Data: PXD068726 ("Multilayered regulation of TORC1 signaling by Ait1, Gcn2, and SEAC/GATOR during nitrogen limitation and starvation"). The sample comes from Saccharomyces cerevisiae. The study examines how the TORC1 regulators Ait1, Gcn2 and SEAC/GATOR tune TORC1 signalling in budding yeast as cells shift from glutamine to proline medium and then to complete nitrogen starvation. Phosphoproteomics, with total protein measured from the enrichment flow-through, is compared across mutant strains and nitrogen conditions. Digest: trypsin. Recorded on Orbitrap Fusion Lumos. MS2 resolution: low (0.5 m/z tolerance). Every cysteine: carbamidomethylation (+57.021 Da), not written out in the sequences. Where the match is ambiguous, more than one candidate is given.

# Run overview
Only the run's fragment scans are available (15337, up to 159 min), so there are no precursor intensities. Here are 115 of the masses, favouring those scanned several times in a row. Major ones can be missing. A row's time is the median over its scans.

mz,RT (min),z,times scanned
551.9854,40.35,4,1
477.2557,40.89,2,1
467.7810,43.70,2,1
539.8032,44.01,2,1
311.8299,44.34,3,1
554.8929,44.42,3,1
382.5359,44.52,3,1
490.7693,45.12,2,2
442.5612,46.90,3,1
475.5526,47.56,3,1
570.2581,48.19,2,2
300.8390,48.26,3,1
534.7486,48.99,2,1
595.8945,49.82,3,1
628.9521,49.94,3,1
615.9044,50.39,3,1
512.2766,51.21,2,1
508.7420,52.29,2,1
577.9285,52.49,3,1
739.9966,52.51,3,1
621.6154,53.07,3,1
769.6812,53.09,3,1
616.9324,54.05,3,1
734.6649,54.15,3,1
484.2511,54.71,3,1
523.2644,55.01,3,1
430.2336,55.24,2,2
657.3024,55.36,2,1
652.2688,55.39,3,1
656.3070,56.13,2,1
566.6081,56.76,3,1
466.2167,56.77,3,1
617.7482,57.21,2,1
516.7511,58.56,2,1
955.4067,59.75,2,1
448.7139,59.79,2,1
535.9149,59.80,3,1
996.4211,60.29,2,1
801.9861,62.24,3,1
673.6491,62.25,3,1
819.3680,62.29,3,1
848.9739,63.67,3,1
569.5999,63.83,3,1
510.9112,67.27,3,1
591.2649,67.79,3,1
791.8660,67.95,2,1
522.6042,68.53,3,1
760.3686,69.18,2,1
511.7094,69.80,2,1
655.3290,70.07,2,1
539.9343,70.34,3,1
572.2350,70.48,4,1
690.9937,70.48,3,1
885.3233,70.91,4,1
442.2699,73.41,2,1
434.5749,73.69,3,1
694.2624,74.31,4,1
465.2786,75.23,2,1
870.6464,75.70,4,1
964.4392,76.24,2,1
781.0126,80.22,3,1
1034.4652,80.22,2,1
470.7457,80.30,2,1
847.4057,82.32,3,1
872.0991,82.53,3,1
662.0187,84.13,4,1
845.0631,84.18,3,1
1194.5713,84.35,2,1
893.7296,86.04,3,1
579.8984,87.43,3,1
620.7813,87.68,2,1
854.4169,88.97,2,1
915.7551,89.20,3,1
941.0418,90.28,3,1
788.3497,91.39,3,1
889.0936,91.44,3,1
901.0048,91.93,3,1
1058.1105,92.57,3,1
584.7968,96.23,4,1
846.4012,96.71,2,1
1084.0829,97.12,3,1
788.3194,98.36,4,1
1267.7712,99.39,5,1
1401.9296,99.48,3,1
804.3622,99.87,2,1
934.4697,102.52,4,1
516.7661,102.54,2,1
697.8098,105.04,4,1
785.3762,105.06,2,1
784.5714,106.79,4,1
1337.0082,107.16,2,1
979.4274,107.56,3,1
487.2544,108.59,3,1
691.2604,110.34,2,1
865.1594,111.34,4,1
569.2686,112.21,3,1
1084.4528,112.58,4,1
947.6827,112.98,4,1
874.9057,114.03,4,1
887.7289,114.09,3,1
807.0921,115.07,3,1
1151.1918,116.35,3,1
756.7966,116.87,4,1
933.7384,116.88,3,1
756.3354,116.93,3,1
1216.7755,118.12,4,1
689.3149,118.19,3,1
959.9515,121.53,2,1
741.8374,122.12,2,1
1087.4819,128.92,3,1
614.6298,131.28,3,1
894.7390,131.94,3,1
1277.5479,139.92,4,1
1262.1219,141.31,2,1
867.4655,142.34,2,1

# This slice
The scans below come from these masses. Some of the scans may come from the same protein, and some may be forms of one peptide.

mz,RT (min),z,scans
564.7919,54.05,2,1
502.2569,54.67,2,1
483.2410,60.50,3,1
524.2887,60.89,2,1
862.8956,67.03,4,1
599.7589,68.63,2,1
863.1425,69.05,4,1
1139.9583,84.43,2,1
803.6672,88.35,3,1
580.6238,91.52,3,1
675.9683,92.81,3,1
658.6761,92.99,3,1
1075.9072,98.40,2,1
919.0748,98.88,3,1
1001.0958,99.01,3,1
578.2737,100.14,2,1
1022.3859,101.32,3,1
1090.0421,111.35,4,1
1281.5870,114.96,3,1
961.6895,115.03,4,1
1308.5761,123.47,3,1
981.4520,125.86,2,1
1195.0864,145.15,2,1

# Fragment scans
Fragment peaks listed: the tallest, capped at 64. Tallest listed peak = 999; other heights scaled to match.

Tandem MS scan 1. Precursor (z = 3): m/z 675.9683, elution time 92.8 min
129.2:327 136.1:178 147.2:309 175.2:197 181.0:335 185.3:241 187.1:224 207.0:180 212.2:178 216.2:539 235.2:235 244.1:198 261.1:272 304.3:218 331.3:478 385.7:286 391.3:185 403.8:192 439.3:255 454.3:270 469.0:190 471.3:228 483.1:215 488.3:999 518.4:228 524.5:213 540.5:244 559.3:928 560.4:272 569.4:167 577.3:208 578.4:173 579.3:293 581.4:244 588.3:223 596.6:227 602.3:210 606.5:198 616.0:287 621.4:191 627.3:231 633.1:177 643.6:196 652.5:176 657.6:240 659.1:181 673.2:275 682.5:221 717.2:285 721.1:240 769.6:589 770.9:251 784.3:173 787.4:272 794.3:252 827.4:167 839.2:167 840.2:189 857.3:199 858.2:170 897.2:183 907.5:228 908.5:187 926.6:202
ID: SQDFFGPHSSS(ph)PIAPSER
Assignment confidence: leaning
Could also be: SQDFFGPHSS(ph)SPIAPSER - doubtful; SQDFFGPHS(ph)SSPIAPSER - doubtful
Source protein: Regulator of Ty1 transposition protein 105 (RTT105, P40063)
What each peak is, assuming the first: 488.3 (y4+) | 559.3 (y5+) | 769.6 (y7+) | 216.2 (b2+) | 331.3 (b3+) | 560.4 (y5+ isotope) | 721.1 (b14-H3PO4++) | 471.3 (y4-NH3+) | 682.5 (b6+) | 304.3 (y2+) | 926.6 (b17++) | 175.2 (y1+) | 643.6 (precursor-H3PO4+++) | 469.0 (y8++) | 391.3 (y3+)

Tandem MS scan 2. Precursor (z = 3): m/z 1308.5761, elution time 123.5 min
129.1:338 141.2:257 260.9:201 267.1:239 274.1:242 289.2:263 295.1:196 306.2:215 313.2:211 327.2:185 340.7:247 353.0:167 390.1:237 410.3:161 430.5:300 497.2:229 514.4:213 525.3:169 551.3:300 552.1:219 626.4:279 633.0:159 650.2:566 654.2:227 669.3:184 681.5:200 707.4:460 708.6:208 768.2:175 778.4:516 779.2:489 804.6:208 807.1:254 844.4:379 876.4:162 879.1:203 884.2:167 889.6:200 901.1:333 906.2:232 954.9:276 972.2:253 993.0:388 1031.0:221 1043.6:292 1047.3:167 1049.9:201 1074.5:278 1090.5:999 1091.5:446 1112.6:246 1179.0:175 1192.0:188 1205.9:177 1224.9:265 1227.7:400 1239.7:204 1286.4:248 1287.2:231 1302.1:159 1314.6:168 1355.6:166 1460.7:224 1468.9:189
ID: WTNDHPSS(ph)PSQYQYPSQPALSTS(ph)IPSQAPSFSNR picked at isotope +1
Assignment confidence: doubtful
Could also be: WTNDHPSS(ph)PSQYQYPSQPALS(ph)TSIPSQAPSFSNR picked at isotope +1 - doubtful; WTNDHPSS(ph)PSQYQYPSQPALST(ph)SIPSQAPSFSNR picked at isotope +1 - doubtful; WTNDHPS(ph)SPSQYQYPSQPALSTS(ph)IPSQAPSFSNR picked at isotope +1 - doubtful
Source protein: Vacuolar amino acid transporter 3 (AVT3, P36062), if the peptide is right
What each peak is, assuming the first: 1090.5 (y10+) | 778.4 (y7+) | 707.4 (y6+) | 1091.5 (y10+ isotope) | 289.2 (y2+) | 497.2 (y9++) | 654.2 (b5+) | 1460.7 (y14-H3PO4+)

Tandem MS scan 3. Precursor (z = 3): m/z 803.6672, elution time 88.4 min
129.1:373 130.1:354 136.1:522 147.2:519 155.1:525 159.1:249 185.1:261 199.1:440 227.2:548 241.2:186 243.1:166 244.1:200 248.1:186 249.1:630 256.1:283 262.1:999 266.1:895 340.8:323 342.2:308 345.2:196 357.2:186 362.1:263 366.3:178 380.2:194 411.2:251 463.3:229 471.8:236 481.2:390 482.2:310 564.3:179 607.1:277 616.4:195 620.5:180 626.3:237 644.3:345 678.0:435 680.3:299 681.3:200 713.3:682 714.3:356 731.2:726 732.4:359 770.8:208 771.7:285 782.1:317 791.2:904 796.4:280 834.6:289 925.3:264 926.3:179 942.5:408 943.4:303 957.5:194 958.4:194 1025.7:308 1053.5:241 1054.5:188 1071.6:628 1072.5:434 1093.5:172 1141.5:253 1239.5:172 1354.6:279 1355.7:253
ID: HQNTYSPEDS(ph)VEFDRFDDK
Assignment confidence: confident
Source protein: Putative uncharacterized protein YBR285W (YBR285W, P38354)
What each peak is: 262.1 (y2+) | 791.2 (y12++ or y13-H3PO4++) | 266.1 (b2+) | 731.2 (b6+) | 713.3 (b6-H2O+) | 249.1 (b2-NH3+) | 1071.6 (y8+) | 136.1 (Y immonium) | 147.2 (y1+) | 942.5 (y7+) | 481.2 (b4+) | 129.1 (y1-H2O+) | 732.4 (b6+ isotope) | 714.3 (b6-H2O+ isotope) | 644.3 (b5+) | 340.8 (y5++) | 1025.7 (b17-H3PO4++) | 680.3 (y5+) | 834.6 (y14-H3PO4++) | 1354.6 (y11-H3PO4+) | 925.3 (y7-NH3+) | 362.1 (b3-H2O+) | 1355.7 (y11-H3PO4+ isotope) | 1141.5 (b10-H3PO4+) | 1053.5 (y8-H2O+) | 626.3 (b5-H2O+) | 471.8 (y7++) | 463.3 (b4-H2O+) | 244.1 (y2-H2O+) | 380.2 (b3+) | 957.5 (b8+) | 1054.5 (y8-H2O+ isotope) | 248.1 (b2-H2O+) | 241.2 (b4++) | 620.5 (b10++ or y10-H3PO4++) | 926.3 (y7-NH3+ isotope) | 366.3 (b6++) | 1239.5 (b10+)

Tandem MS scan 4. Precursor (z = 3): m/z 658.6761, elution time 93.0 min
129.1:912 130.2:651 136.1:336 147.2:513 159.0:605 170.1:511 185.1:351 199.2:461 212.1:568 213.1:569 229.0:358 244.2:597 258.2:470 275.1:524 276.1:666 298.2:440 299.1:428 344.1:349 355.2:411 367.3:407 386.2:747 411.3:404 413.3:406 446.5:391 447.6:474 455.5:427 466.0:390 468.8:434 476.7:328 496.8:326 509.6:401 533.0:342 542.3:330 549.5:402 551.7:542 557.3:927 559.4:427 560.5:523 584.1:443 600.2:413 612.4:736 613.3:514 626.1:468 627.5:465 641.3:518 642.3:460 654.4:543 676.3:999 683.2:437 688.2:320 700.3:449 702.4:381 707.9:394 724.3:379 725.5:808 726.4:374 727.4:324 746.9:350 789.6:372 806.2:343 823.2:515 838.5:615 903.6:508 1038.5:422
ID: KSGLPEPNSQIVS(ph)PELAK
Assignment confidence: confident
Source protein: Protein SPA2 (SPA2, P23201)
What each peak is: 557.3 (y5+) | 129.1 (y1-H2O+) | 386.2 (b4+) | 612.4 (b6+) | 838.5 (y8-H3PO4+) | 147.2 (y1+) | 1038.5 (b10+) | 355.2 (b7++) | 724.3 (y6+) | 533.0 (y9++)

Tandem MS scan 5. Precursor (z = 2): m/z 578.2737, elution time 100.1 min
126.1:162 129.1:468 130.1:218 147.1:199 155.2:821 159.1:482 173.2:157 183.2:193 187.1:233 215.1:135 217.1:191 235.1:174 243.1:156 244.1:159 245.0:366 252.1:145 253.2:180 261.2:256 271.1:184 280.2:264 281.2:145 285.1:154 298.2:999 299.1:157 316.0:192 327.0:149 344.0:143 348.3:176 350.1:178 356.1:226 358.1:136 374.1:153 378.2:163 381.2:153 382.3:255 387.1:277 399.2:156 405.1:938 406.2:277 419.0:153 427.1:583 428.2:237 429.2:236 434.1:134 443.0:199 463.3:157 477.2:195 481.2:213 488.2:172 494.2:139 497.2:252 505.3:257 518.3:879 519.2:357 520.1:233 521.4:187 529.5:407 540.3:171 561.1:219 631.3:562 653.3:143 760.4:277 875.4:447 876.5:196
ID: S(ph)LDEIIGSNK
Assignment confidence: confident
Source protein: RNA annealing protein YRA1 (YRA1, Q12159)
What each peak is: 298.2 (b3-H3PO4+) | 405.1 (y4+) | 518.3 (y5+) | 427.1 (b4-H3PO4+) | 631.3 (y6+) | 129.1 (y1-H2O+) | 875.4 (y8+) | 529.5 (precursor-H3PO4++) | 519.2 (y5+ isotope) | 387.1 (y4-H2O+) | 406.2 (y4+ isotope) | 760.4 (y7+) | 261.2 (y2+) | 497.2 (a4+) | 147.1 (y1+) | 876.5 (y8+ isotope) | 253.2 (a2+) | 540.3 (b5-H3PO4+) | 244.1 (y2-NH3+) | 243.1 (y2-H2O+) | 653.3 (b6-H3PO4+)

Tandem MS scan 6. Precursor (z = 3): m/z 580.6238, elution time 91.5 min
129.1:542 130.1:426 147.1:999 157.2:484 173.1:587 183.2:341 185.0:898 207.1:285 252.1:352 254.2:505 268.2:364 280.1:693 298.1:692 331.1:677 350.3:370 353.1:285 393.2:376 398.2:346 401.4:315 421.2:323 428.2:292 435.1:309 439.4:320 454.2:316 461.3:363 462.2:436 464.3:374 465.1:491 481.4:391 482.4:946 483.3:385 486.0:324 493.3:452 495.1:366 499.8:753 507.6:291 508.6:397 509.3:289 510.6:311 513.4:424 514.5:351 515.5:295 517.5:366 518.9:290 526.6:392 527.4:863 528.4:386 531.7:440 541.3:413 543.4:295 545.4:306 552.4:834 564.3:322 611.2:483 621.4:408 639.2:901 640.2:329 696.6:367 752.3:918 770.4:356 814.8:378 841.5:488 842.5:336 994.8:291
ID: RDS(ph)SIIM(ox)ANEPVAIK
Assignment confidence: leaning
Could also be: RDSS(ph)IIM(ox)ANEPVAIK - doubtful
Source protein: Casein kinase I homolog 3 (YCK3, P39962)
What each peak is, assuming the first: 147.1 (y1+) | 752.3 (b6+) | 639.2 (b5+) | 527.4 (y5+) | 331.1 (y3+) | 129.1 (a1+ or y1-H2O+) | 841.5 (y8+) | 541.3 (b5-H3PO4+) | 528.4 (y5+ isotope) | 770.4 (y7+) | 842.5 (y8+ isotope) | 640.2 (b5+ isotope) | 486.0 (b8++) | 421.2 (y8++ or b3-H2O+) | 401.4 (b7-H3PO4++) | 428.2 (b4-H3PO4+) | 509.3 (y5-H2O+ or b4-NH3+)

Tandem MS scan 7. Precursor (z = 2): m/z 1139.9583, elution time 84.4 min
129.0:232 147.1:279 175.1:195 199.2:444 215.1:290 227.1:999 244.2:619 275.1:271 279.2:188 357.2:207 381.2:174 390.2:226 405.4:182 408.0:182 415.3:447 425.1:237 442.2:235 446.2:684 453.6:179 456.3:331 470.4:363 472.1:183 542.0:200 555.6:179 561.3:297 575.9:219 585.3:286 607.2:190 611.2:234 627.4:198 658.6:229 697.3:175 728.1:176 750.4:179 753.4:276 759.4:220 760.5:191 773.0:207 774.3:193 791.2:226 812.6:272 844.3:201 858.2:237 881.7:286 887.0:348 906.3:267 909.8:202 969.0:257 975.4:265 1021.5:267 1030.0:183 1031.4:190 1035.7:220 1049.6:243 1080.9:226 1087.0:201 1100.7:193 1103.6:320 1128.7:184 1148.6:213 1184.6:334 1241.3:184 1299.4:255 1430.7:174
ID: ILENIS(ph)DDDYDDDDDGNKK
Assignment confidence: confident
Source protein: Bud site selection protein 27 (BUD27, P43573)
What each peak is: 227.1 (b2+) | 446.2 (y4+) | 199.2 (a2+) | 470.4 (b4+) | 1184.6 (y10+) | 561.3 (y5+) | 147.1 (y1+) | 275.1 (y2+) | 906.3 (y8+) | 1021.5 (y9+) | 1299.4 (y11+) | 442.2 (a4+) | 129.0 (y1-H2O+) | 791.2 (y7+) | 774.3 (y7-NH3+) | 750.4 (b6+)

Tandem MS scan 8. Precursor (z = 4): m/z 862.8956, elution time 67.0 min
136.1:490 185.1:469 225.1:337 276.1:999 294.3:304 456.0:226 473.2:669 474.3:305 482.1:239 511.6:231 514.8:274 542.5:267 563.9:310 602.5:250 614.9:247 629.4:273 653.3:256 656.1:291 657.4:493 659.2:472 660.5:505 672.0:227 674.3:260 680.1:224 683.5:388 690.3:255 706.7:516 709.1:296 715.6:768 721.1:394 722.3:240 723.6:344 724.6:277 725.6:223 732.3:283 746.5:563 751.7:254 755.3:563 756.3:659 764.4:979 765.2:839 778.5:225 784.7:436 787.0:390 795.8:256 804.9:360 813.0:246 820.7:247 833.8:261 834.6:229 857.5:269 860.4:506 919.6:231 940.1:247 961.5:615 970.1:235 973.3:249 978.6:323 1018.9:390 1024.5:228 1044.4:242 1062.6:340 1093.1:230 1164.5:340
ID: SHS(ph)HSAATRPTLNNINNTGMTTTTSNGEPNSR
Assignment confidence: tentative
Could also be: SHSHS(ph)AATRPTLNNINNTGMTTTTSNGEPNSR - doubtful; S(ph)HSHSAATRPTLNNINNTGMTTTTSNGEPNSR - doubtful; SHSHSAAT(ph)RPTLNNINNTGMTTTTSNGEPNSR - doubtful
Source protein: Protein MLF3 (MLF3, P32047)
What each peak is, assuming the first: 473.2 (y4+) | 961.5 (y9+) | 860.4 (y8+) | 659.2 (y6+) | 721.1 (b13++) | 1062.6 (y10+) | 225.1 (b2+) | 978.6 (b19-H3PO4++) | 602.5 (y5+) | 614.9 (b12-H3PO4++) | 1044.4 (y10-H2O+ or b20-H3PO4++) | 1093.1 (b20++) | 672.0 (b13-H3PO4++)

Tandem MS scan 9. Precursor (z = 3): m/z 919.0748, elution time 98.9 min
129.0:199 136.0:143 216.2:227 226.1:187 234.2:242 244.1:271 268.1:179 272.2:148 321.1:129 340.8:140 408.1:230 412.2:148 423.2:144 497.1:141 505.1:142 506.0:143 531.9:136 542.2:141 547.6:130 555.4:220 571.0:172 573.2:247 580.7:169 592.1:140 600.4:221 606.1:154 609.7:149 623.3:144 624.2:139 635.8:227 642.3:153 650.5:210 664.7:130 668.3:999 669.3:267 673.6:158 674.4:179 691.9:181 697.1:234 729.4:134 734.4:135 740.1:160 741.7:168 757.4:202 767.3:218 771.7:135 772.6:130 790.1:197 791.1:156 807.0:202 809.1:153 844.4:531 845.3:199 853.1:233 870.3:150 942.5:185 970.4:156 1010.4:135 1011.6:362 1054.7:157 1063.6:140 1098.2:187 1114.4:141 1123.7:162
ID: SQSQTYDSISHTQNS(ph)PFVPYSSSK
Assignment confidence: doubtful
Could also be: SQSQTYDS(ph)ISHTQNSPFVPYSSSK - doubtful; SQSQTYDSIS(ph)HTQNSPFVPYSSSK - doubtful; SQSQTYDSISHT(ph)QNSPFVPYSSSK - doubtful
Source protein: Casein kinase I homolog 3 (YCK3, P39962), if the peptide is right
What each peak is, assuming the first: 668.3 (y6+) | 1011.6 (y9+) | 669.3 (y6+ isotope) | 234.2 (y2+) | 408.1 (y4+) | 216.2 (b2+ or y2-H2O+) | 767.3 (y7+) | 129.0 (y1-H2O+) | 136.0 (Y immonium) | 1010.4 (b9+) | 321.1 (y3+)

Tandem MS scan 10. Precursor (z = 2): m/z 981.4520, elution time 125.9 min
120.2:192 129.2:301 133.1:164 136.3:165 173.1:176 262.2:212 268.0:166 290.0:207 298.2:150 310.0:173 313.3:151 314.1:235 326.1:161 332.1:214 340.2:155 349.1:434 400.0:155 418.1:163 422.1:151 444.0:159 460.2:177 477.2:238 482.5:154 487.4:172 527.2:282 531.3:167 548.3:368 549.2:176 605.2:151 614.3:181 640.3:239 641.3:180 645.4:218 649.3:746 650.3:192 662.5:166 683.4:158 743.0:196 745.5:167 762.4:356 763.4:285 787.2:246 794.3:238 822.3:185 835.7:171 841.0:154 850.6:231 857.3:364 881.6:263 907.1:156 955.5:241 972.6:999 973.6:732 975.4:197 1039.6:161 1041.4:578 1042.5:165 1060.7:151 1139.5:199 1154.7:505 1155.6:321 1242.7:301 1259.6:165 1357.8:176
ID: NSFCNSLS(ph)PILTATNSR
Assignment confidence: fairly confident
Source protein: Inositol hexakisphosphate kinase 1 (KCS1, Q12494)
What each peak is: 649.3 (y6+) | 1041.4 (y10-H3PO4+) | 1154.7 (y11-H3PO4+) | 349.1 (b3+) | 548.3 (y5+) | 762.4 (y7+) | 1155.6 (y11-H3PO4+ isotope) | 477.2 (y4+) | 332.1 (b3-NH3+) | 262.2 (y2+) | 1139.5 (y10+) | 650.3 (y6+ isotope) | 460.2 (y4-NH3+) | 549.2 (y5+ isotope) | 531.3 (y5-NH3+) | 1042.5 (y10-H3PO4+ isotope) | 605.2 (b5-H2O+)

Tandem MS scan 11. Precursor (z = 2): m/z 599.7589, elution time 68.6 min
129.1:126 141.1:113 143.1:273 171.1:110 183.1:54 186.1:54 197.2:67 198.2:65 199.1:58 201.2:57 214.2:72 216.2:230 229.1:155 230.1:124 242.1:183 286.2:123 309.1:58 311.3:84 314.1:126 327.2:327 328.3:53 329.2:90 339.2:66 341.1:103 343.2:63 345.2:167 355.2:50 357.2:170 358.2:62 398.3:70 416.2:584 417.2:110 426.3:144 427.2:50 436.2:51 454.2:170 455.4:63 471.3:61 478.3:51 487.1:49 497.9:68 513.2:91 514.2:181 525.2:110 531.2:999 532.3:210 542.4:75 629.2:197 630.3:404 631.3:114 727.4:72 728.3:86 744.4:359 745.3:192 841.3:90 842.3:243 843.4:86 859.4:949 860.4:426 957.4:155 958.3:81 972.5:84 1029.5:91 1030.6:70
ID: AGLDNVDAES(ph)K
Assignment confidence: confident
Source protein: Eukaryotic translation initiation factor 2 subunit beta (SUI3, P09064)
What each peak is: 531.2 (y5-H3PO4+) | 859.4 (y8-H3PO4+) | 416.2 (y4-H3PO4+) | 860.4 (y8-H3PO4+ isotope) | 630.3 (y6-H3PO4+) | 744.4 (y7-H3PO4+) | 842.3 (y7+) | 216.2 (y2-H3PO4+) | 532.3 (y5-H3PO4+ isotope) | 629.2 (y5+) | 745.3 (y7-H3PO4+ isotope) | 242.1 (b3+) | 514.2 (y4+) | 454.2 (b5-NH3+) | 357.2 (b4+) | 345.2 (y3-H3PO4+) | 957.4 (y8+) | 314.1 (y2+) | 129.1 (b2+) | 631.3 (y6-H3PO4+ isotope) | 417.2 (y4-H3PO4+ isotope) | 1029.5 (y10-H3PO4+) | 329.2 (a4+) | 843.4 (y7+ isotope) | 728.3 (y6+) | 972.5 (y9-H3PO4+) | 958.3 (y8+ isotope) | 214.2 (a3+) | 1030.6 (y10-H3PO4+ isotope) | 339.2 (b4-H2O+) | 455.4 (b5-NH3+ isotope) | 471.3 (b5+)

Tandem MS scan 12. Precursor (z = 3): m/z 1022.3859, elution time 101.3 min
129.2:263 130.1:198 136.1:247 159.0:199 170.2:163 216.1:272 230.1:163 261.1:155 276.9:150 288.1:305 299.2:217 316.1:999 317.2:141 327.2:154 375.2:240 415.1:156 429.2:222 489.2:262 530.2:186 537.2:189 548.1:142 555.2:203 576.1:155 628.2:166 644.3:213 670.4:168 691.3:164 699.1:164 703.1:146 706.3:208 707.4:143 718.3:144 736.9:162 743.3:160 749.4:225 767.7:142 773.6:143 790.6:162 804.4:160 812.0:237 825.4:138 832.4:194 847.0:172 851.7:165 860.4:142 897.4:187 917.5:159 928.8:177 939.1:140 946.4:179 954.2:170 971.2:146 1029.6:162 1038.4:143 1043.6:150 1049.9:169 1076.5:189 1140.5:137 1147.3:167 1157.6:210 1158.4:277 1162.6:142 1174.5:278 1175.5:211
ID: WEIYNDS(ph)DDDDDNNVNNNDNNNNNK picked at isotope +1
Assignment confidence: fairly confident
Source protein: Spindle assembly checkpoint component MAD1 (MAD1, P40957)
What each peak is: 316.1 (b2+) | 288.1 (a2+) | 1174.5 (y10+) | 489.2 (y4+) | 136.1 (Y immonium) | 375.2 (y3+) | 429.2 (b3+) | 1175.5 (y10+ isotope) | 706.3 (b5+) | 832.4 (y7+) | 946.4 (y8+) | 790.6 (b13-H3PO4++) | 804.4 (b6-NH3+) | 261.1 (y2+)

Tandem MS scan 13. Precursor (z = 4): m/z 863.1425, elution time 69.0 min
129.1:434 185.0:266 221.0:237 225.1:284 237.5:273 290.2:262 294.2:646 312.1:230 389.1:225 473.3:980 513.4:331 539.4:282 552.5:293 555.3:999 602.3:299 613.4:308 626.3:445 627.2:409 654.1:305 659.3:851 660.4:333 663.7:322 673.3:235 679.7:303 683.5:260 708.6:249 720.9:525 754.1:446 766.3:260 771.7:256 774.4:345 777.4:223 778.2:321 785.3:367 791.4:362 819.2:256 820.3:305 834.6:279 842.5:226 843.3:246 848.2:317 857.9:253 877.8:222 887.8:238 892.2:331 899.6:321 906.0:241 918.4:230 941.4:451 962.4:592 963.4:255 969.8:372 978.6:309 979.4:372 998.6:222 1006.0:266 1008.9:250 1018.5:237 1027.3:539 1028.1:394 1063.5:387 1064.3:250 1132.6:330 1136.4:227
ID: SHSHS(ph)AATRPTLNNINNTGMTTTTSN(deam)GEPNSR
Assignment confidence: fairly confident
Source protein: Protein MLF3 (MLF3, P32047)
What each peak is: 473.3 (y4+) | 659.3 (y6+) | 294.2 (b3-H2O+) | 962.4 (y9+) | 1027.3 (b19++) | 720.9 (b13++) | 1063.5 (y10+) | 774.4 (y7+) | 660.4 (y6+ isotope) | 892.2 (y17++) | 899.6 (b17-H3PO4++) | 978.6 (b19-H3PO4++) | 602.3 (y5+) | 225.1 (b2+) | 834.6 (b15++) | 963.4 (y9+ isotope) | 1064.3 (y10+ isotope) | 843.3 (y8-H2O+) | 1018.5 (b19-H2O++) | 312.1 (b3+) | 842.5 (b16-H3PO4++)

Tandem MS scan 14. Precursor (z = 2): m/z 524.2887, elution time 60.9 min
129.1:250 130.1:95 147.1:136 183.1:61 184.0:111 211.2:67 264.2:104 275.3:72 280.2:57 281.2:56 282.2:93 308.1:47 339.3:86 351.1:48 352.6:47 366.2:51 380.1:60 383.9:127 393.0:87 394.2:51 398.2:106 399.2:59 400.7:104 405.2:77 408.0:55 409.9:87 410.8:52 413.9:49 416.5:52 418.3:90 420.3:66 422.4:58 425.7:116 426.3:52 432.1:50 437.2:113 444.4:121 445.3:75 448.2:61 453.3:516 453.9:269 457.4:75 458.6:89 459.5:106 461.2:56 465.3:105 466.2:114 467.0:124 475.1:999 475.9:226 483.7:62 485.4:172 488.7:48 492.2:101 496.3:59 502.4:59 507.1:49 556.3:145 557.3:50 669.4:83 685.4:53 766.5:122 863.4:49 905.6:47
ID: NS(ph)PLAPIKK
Assignment confidence: confident
Source protein: Protein SPA2 (SPA2, P23201)
What each peak is: 475.1 (precursor-H3PO4++) | 129.1 (y1-H2O+) | 485.4 (y4+) | 556.3 (y5+) | 147.1 (y1+) | 383.9 (y7++) | 766.5 (y7+) | 184.0 (b2-H3PO4+) | 465.3 (b5-H3PO4+) | 264.2 (b2-H2O+) | 492.2 (b4+) | 282.2 (b2+) | 418.3 (y8-H3PO4++) | 669.4 (y6+) | 275.3 (y2+) | 281.2 (b3-H3PO4+) | 557.3 (y5+ isotope) | 351.1 (a3+)

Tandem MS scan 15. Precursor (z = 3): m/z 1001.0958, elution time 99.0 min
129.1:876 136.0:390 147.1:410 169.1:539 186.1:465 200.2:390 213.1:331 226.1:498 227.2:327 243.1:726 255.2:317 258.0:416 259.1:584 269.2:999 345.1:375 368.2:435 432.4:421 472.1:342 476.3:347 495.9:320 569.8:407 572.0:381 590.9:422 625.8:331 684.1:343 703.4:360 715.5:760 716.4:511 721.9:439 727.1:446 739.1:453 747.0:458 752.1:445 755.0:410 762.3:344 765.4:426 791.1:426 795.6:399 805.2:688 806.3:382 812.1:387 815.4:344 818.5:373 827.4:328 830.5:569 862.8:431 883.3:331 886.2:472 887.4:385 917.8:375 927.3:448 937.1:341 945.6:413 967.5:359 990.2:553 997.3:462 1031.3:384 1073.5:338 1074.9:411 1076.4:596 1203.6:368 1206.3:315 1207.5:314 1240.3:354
ID: ANGAEENS(ph)VDLEETEEEEDDGLIREK picked at isotope +1
Assignment confidence: leaning
Could also be: ANGAEENSVDLEET(ph)EEEEDDGLIREK picked at isotope +1 - doubtful
Source protein: Ribosome biogenesis protein RLP7 (RLP7, P40693)
What each peak is, assuming the first: 129.1 (y1-H2O+) | 715.5 (y6+) | 243.1 (b3+) | 830.5 (y7+) | 186.1 (b2+) | 432.4 (y3+) | 945.6 (y8+) | 147.1 (y1+) | 1203.6 (y10+) | 967.5 (y16++)

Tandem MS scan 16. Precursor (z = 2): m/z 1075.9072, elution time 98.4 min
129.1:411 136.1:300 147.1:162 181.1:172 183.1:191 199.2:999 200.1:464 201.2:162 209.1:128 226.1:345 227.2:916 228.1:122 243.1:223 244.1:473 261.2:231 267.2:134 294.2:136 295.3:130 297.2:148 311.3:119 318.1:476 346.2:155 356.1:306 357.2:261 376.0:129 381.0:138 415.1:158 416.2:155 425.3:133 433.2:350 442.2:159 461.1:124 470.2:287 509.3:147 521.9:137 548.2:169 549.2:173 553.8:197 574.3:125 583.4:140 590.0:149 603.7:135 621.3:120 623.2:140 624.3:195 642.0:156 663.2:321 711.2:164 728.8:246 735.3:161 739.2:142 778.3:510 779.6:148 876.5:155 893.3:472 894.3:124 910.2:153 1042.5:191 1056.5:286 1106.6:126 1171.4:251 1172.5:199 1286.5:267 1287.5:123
Compared with scan 7, the neutral mass is about 128.10 Da lighter. The peaks in common include scan 7's b2+, b4+ and y1+. Shifted by that mass: scan 7's y4+ to 318.1 (y3+ here), y5+ to 433.2 (y4+ here), y7+ to 663.2 (y6+ here), y8+ to 778.3 (y7+ here), y9+ to 893.3 (y8+ here).
ID: ILENIS(ph)DDDYDDDDDGNK
Assignment confidence: confident
Source protein: Bud site selection protein 27 (BUD27, P43573)
What each peak is: 199.2 (a2+) | 227.2 (b2+) | 778.3 (y7+) | 318.1 (y3+) | 244.1 (y2-NH3+) | 893.3 (y8+) | 129.1 (y1-H2O+) | 433.2 (y4+) | 663.2 (y6+) | 356.1 (b3+) | 136.1 (Y immonium) | 470.2 (b4+) | 1056.5 (y9+) | 1286.5 (y11+) | 1171.4 (y10+) | 261.2 (y2+) | 243.1 (y2-H2O+) | 1172.5 (y10+ isotope) | 548.2 (y5+) | 147.1 (y1+) | 442.2 (a4+) | 583.4 (b5+) | 209.1 (b2-H2O+) | 894.3 (y8+ isotope) | 1287.5 (y11+ isotope)

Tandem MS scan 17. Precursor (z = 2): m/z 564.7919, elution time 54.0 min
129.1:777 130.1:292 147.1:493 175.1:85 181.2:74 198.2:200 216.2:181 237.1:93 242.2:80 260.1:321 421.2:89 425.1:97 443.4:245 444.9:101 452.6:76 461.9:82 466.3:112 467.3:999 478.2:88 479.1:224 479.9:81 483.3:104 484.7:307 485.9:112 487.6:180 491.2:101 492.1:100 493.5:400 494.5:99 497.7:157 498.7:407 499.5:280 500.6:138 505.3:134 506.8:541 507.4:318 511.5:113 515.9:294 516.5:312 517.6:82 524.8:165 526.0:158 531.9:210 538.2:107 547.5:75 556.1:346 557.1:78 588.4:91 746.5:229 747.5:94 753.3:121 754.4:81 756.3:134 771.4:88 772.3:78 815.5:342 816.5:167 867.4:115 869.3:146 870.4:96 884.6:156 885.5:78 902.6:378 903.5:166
ID: KSS(ph)GTTGGLLK
Assignment confidence: fairly confident
Could also be: KSSGT(ph)TGGLLK - doubtful
Source protein: Vacuolar amino acid transporter 3 (AVT3, P36062)
What each peak is, assuming the first: 129.1 (y1-H2O+) | 147.1 (y1+) | 902.6 (y10-H3PO4+) | 556.1 (precursor-H2O++) | 815.5 (y9-H3PO4+) | 260.1 (y2+) | 515.9 (precursor-H3PO4++) | 746.5 (y8+) | 198.2 (b2-H2O+) | 216.2 (b2+) | 816.5 (y9-H3PO4+ isotope) | 903.5 (y10-H3PO4+ isotope) | 884.6 (b10-H3PO4+) | 869.3 (b9+) | 756.3 (b8+) | 870.4 (b9+ isotope) | 747.5 (y8+ isotope) | 588.4 (y6+) | 771.4 (b9-H3PO4+) | 242.2 (y2-H2O+) | 885.5 (b10-H3PO4+ isotope)

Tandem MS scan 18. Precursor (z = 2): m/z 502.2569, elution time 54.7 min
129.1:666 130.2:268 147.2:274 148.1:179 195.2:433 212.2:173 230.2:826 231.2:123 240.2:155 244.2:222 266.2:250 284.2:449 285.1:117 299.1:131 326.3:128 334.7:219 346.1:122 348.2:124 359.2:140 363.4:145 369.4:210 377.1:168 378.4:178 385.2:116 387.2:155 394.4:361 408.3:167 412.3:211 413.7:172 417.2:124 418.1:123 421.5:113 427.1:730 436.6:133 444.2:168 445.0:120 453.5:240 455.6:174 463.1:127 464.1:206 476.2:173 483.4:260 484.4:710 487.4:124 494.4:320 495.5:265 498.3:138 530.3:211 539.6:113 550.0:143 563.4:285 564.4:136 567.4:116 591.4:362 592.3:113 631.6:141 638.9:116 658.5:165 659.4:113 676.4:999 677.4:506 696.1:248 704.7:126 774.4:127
ID: unidentified

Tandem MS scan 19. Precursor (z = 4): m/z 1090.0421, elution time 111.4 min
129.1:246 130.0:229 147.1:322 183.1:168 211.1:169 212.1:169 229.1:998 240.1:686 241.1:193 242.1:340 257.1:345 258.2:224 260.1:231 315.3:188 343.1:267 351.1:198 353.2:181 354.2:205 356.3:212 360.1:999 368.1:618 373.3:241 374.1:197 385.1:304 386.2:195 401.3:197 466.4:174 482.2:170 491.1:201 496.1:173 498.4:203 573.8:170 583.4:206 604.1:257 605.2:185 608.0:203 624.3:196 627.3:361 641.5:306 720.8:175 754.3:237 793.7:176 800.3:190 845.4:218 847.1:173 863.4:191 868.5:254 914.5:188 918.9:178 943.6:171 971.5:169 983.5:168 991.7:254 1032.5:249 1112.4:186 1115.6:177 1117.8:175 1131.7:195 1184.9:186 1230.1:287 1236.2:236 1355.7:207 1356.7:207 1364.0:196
ID: NNMMLQLQEQQQQQQQLQQQHQQLDQEDNNGPLLIK
Assignment confidence: fairly confident
Source protein: Negative growth regulatory protein NGR1 (NGR1, P32831)
What each peak is: 360.1 (b3+) | 229.1 (b2+) | 242.1 (y2-H2O+) | 147.1 (y1+) | 343.1 (b3-NH3+) | 604.1 (b5+) | 868.5 (y8+) | 129.1 (y1-H2O+) | 373.3 (y3+) | 754.3 (y7+) | 260.1 (y2+) | 845.4 (b7+) | 1355.7 (y12+) | 1356.7 (y12+ isotope) | 583.4 (y5+) | 491.1 (b4+) | 1112.4 (y10+) | 212.1 (b2-NH3+) | 211.1 (b2-H2O+) | 983.5 (y9+)

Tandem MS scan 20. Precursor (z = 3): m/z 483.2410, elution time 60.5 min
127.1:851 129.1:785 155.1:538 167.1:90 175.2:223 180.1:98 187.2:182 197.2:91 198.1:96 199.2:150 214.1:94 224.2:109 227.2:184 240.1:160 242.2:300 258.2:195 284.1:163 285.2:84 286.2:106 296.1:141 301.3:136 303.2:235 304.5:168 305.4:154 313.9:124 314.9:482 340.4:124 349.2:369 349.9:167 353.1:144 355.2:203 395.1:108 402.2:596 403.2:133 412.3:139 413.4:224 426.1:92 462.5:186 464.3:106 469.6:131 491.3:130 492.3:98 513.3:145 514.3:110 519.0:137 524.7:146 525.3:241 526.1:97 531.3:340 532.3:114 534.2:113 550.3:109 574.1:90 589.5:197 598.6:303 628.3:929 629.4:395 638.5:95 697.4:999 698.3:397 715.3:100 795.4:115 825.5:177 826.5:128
ID: GPEQLKS(ph)PEVQR
Assignment confidence: confident
Source protein: Protein SPA2 (SPA2, P23201)
What each peak is: 697.4 (y6-H3PO4+) | 628.3 (y5+) | 127.1 (a2+) | 402.2 (y3+) | 155.1 (b2+) | 314.9 (y5++) | 698.3 (y6-H3PO4+ isotope) | 629.4 (y5+ isotope) | 349.2 (y6-H3PO4++) | 531.3 (y4+) | 598.6 (y10-H3PO4++) | 525.3 (b5+) | 303.2 (y2+) | 413.4 (y7-H3PO4++) | 175.2 (y1+) | 462.5 (y7++) | 825.5 (y7-H3PO4+) | 284.1 (b3+) | 513.3 (y4-H2O+) | 412.3 (b4+) | 519.0 (y8++) | 403.2 (y3+ isotope) | 795.4 (y6+) | 532.3 (y4+ isotope) | 395.1 (b4-NH3+) | 286.2 (y2-NH3+)

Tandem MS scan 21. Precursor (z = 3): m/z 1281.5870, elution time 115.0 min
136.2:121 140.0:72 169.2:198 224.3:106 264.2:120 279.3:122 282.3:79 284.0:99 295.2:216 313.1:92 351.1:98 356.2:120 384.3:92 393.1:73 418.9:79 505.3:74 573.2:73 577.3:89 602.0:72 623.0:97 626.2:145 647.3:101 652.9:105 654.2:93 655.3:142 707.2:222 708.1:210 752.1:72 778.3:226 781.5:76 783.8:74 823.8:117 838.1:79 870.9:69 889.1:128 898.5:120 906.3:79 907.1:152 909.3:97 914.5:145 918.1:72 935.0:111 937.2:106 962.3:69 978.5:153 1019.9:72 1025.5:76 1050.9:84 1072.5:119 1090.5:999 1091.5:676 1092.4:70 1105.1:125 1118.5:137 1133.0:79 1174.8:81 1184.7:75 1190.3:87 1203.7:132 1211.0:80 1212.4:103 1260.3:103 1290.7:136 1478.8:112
ID: WTNDHPSS(ph)PSQYQYPSQPALSTSIPSQAPSFSNR
Assignment confidence: tentative
Could also be: WTNDHPSSPSQY(ph)QYPSQPALSTSIPSQAPSFSNR - doubtful; WTNDHPSSPSQYQYPS(ph)QPALSTSIPSQAPSFSNR - doubtful; WTNDHPSSPSQYQY(ph)PSQPALSTSIPSQAPSFSNR - doubtful
Source protein: Vacuolar amino acid transporter 3 (AVT3, P36062), if the peptide is right
What each peak is, assuming the first: 1090.5 (y10+) | 1091.5 (y10+ isotope) | 778.3 (y7+) | 978.5 (b16++) | 1290.7 (y12+) | 1203.7 (y11+) | 136.2 (Y immonium) | 1072.5 (y10-H2O+) | 1478.8 (y14+) | 935.0 (b15++) | 654.2 (b5+) | 505.3 (y4-H2O+)

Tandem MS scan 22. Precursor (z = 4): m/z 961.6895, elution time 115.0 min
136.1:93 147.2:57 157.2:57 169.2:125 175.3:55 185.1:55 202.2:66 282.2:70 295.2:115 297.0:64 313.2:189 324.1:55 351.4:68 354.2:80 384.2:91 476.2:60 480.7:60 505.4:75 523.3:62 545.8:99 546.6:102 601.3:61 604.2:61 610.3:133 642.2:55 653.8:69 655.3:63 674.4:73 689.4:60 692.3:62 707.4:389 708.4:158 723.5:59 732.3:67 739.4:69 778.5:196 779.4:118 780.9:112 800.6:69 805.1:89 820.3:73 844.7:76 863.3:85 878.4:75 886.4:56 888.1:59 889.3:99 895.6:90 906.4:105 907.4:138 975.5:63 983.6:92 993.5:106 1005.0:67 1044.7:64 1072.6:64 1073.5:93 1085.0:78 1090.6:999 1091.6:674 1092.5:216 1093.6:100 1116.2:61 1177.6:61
ID: WTNDHPSS(ph)PSQYQYPSQPALSTSIPSQAPSFSNR picked at isotope +1
Assignment confidence: doubtful
Could also be: WT(ph)NDHPSSPSQYQYPSQPALSTSIPSQAPSFSNR picked at isotope +1 - doubtful; WTNDHPS(ph)SPSQYQYPSQPALSTSIPSQAPSFSNR picked at isotope +1 - doubtful; WTNDHPSSPSQY(ph)QYPSQPALSTSIPSQAPSFSNR picked at isotope +1 - doubtful
Source protein: Vacuolar amino acid transporter 3 (AVT3, P36062), if the peptide is right
What each peak is, assuming the first: 1090.6 (y10+) | 1091.6 (y10+ isotope) | 707.4 (y6+) | 778.5 (y7+) | 708.4 (y6+ isotope) | 907.4 (b8-H3PO4+) | 610.3 (y5+) | 779.4 (y7+ isotope) | 993.5 (y9+) | 906.4 (y8+) | 546.6 (b10-H3PO4++) | 889.3 (y8-NH3+) | 545.8 (y10++) | 1073.5 (y10-NH3+) | 136.1 (Y immonium) | 384.2 (b3-H2O+) | 805.1 (b13++) | 354.2 (y6++) | 505.4 (y4-H2O+) | 820.3 (b7-H2O+) | 1072.6 (y10-H2O+) | 975.5 (y9-H2O+) | 523.3 (y4+) | 1177.6 (b21-H3PO4++) | 689.4 (y6-H2O+) | 157.2 (y1-H2O+)

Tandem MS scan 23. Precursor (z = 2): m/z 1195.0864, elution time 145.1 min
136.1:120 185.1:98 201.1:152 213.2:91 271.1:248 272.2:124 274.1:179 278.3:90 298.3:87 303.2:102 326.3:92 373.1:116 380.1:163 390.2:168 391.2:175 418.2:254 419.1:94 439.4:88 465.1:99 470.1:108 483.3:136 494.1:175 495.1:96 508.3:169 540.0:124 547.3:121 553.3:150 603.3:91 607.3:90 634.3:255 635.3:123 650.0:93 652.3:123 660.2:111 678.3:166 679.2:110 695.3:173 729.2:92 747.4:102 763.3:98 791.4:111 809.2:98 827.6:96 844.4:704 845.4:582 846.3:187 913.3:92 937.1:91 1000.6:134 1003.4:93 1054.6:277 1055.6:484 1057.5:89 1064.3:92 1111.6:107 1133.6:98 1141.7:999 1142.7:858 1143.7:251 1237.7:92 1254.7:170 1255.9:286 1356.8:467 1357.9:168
ID: SNSFYNLQT(ph)ISPIPISGSEVR
Assignment confidence: tentative
Could also be: S(ph)NSFYNLQTISPIPISGSEVR - doubtful; SNSFYNLQTIS(ph)PIPISGSEVR - doubtful
Source protein: Protein MLF3 (MLF3, P32047), if the peptide is right
What each peak is, assuming the first: 1141.7 (y11+) | 1142.7 (y11+ isotope) | 844.4 (y8+) | 1054.6 (y10+) | 634.3 (y6+) | 418.2 (b4-H2O+) | 271.1 (b3-H2O+) | 274.1 (y2+) | 695.3 (b6-H2O+) | 1254.7 (y12+) | 635.3 (y6+ isotope) | 547.3 (y5+) | 136.1 (Y immonium) | 747.4 (y7+) | 185.1 (b2-NH3+) | 1237.7 (b11-H3PO4+ or y12-NH3+)

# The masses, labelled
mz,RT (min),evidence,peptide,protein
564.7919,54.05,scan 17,KSS(ph)GTTGGLLK (site uncertain),AVT3
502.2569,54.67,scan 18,unassigned,-
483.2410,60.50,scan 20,GPEQLKS(ph)PEVQR,SPA2
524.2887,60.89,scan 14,NS(ph)PLAPIKK,SPA2
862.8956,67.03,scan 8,SHS(ph)HSAATRPTLNNINNTGMTTTTSNGEPNSR (site uncertain),MLF3
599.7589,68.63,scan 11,AGLDNVDAES(ph)K,SUI3
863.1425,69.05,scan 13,SHSHS(ph)AATRPTLNNINNTGMTTTTSN(deam)GEPNSR,MLF3
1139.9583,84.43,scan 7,ILENIS(ph)DDDYDDDDDGNKK,BUD27
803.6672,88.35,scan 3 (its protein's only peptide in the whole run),HQNTYSPEDS(ph)VEFDRFDDK,YBR285W (rests on one peptide)
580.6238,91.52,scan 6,RDS(ph)SIIM(ox)ANEPVAIK (site uncertain),YCK3
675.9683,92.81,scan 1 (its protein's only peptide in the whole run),SQDFFGPHSSS(ph)PIAPSER (site uncertain),RTT105 (rests on one peptide)
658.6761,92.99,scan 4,KSGLPEPNSQIVS(ph)PELAK,SPA2
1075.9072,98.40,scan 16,ILENIS(ph)DDDYDDDDDGNK,BUD27
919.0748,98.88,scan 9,SQSQTYDSISHTQNS(ph)PFVPYSSSK (only a guess),"YCK3, if the peptide is right"
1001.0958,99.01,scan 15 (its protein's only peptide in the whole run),ANGAEENS(ph)VDLEETEEEEDDGLIREK picked at isotope +1 (site uncertain),RLP7 (rests on one peptide)
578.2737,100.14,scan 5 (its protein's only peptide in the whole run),S(ph)LDEIIGSNK,YRA1 (rests on one peptide)
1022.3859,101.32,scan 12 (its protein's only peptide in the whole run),WEIYNDS(ph)DDDDDNNVNNNDNNNNNK picked at isotope +1,MAD1 (rests on one peptide)
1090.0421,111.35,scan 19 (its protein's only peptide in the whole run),NNMMLQLQEQQQQQQQLQQQHQQLDQEDNNGPLLIK,NGR1 (rests on one peptide)
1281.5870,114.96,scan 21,WTNDHPSS(ph)PSQYQYPSQPALSTSIPSQAPSFSNR (only a guess),"AVT3, if the peptide is right"
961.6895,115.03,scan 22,WTNDHPSS(ph)PSQYQYPSQPALSTSIPSQAPSFSNR picked at isotope +1 (only a guess),"AVT3, if the peptide is right"
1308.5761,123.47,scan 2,WTNDHPSS(ph)PSQYQYPSQPALSTS(ph)IPSQAPSFSNR picked at isotope +1 (only a guess),"AVT3, if the peptide is right"
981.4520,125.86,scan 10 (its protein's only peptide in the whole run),NSFCNSLS(ph)PILTATNSR,KCS1 (rests on one peptide)
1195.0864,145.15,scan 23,SNSFYNLQT(ph)ISPIPISGSEVR (uncertain),"MLF3, if the peptide is right"

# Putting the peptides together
- Scans 4, 14 and 20: 3 peptides of Protein SPA2 (SPA2, P23201). These scans cover residues 268-279 and 1068-1094 of its 1466 residues.
- Scans 7 and 16: 2 peptides of Bud site selection protein 27 (BUD27, P43573). These scans cover residues 575-593 of its 796 residues.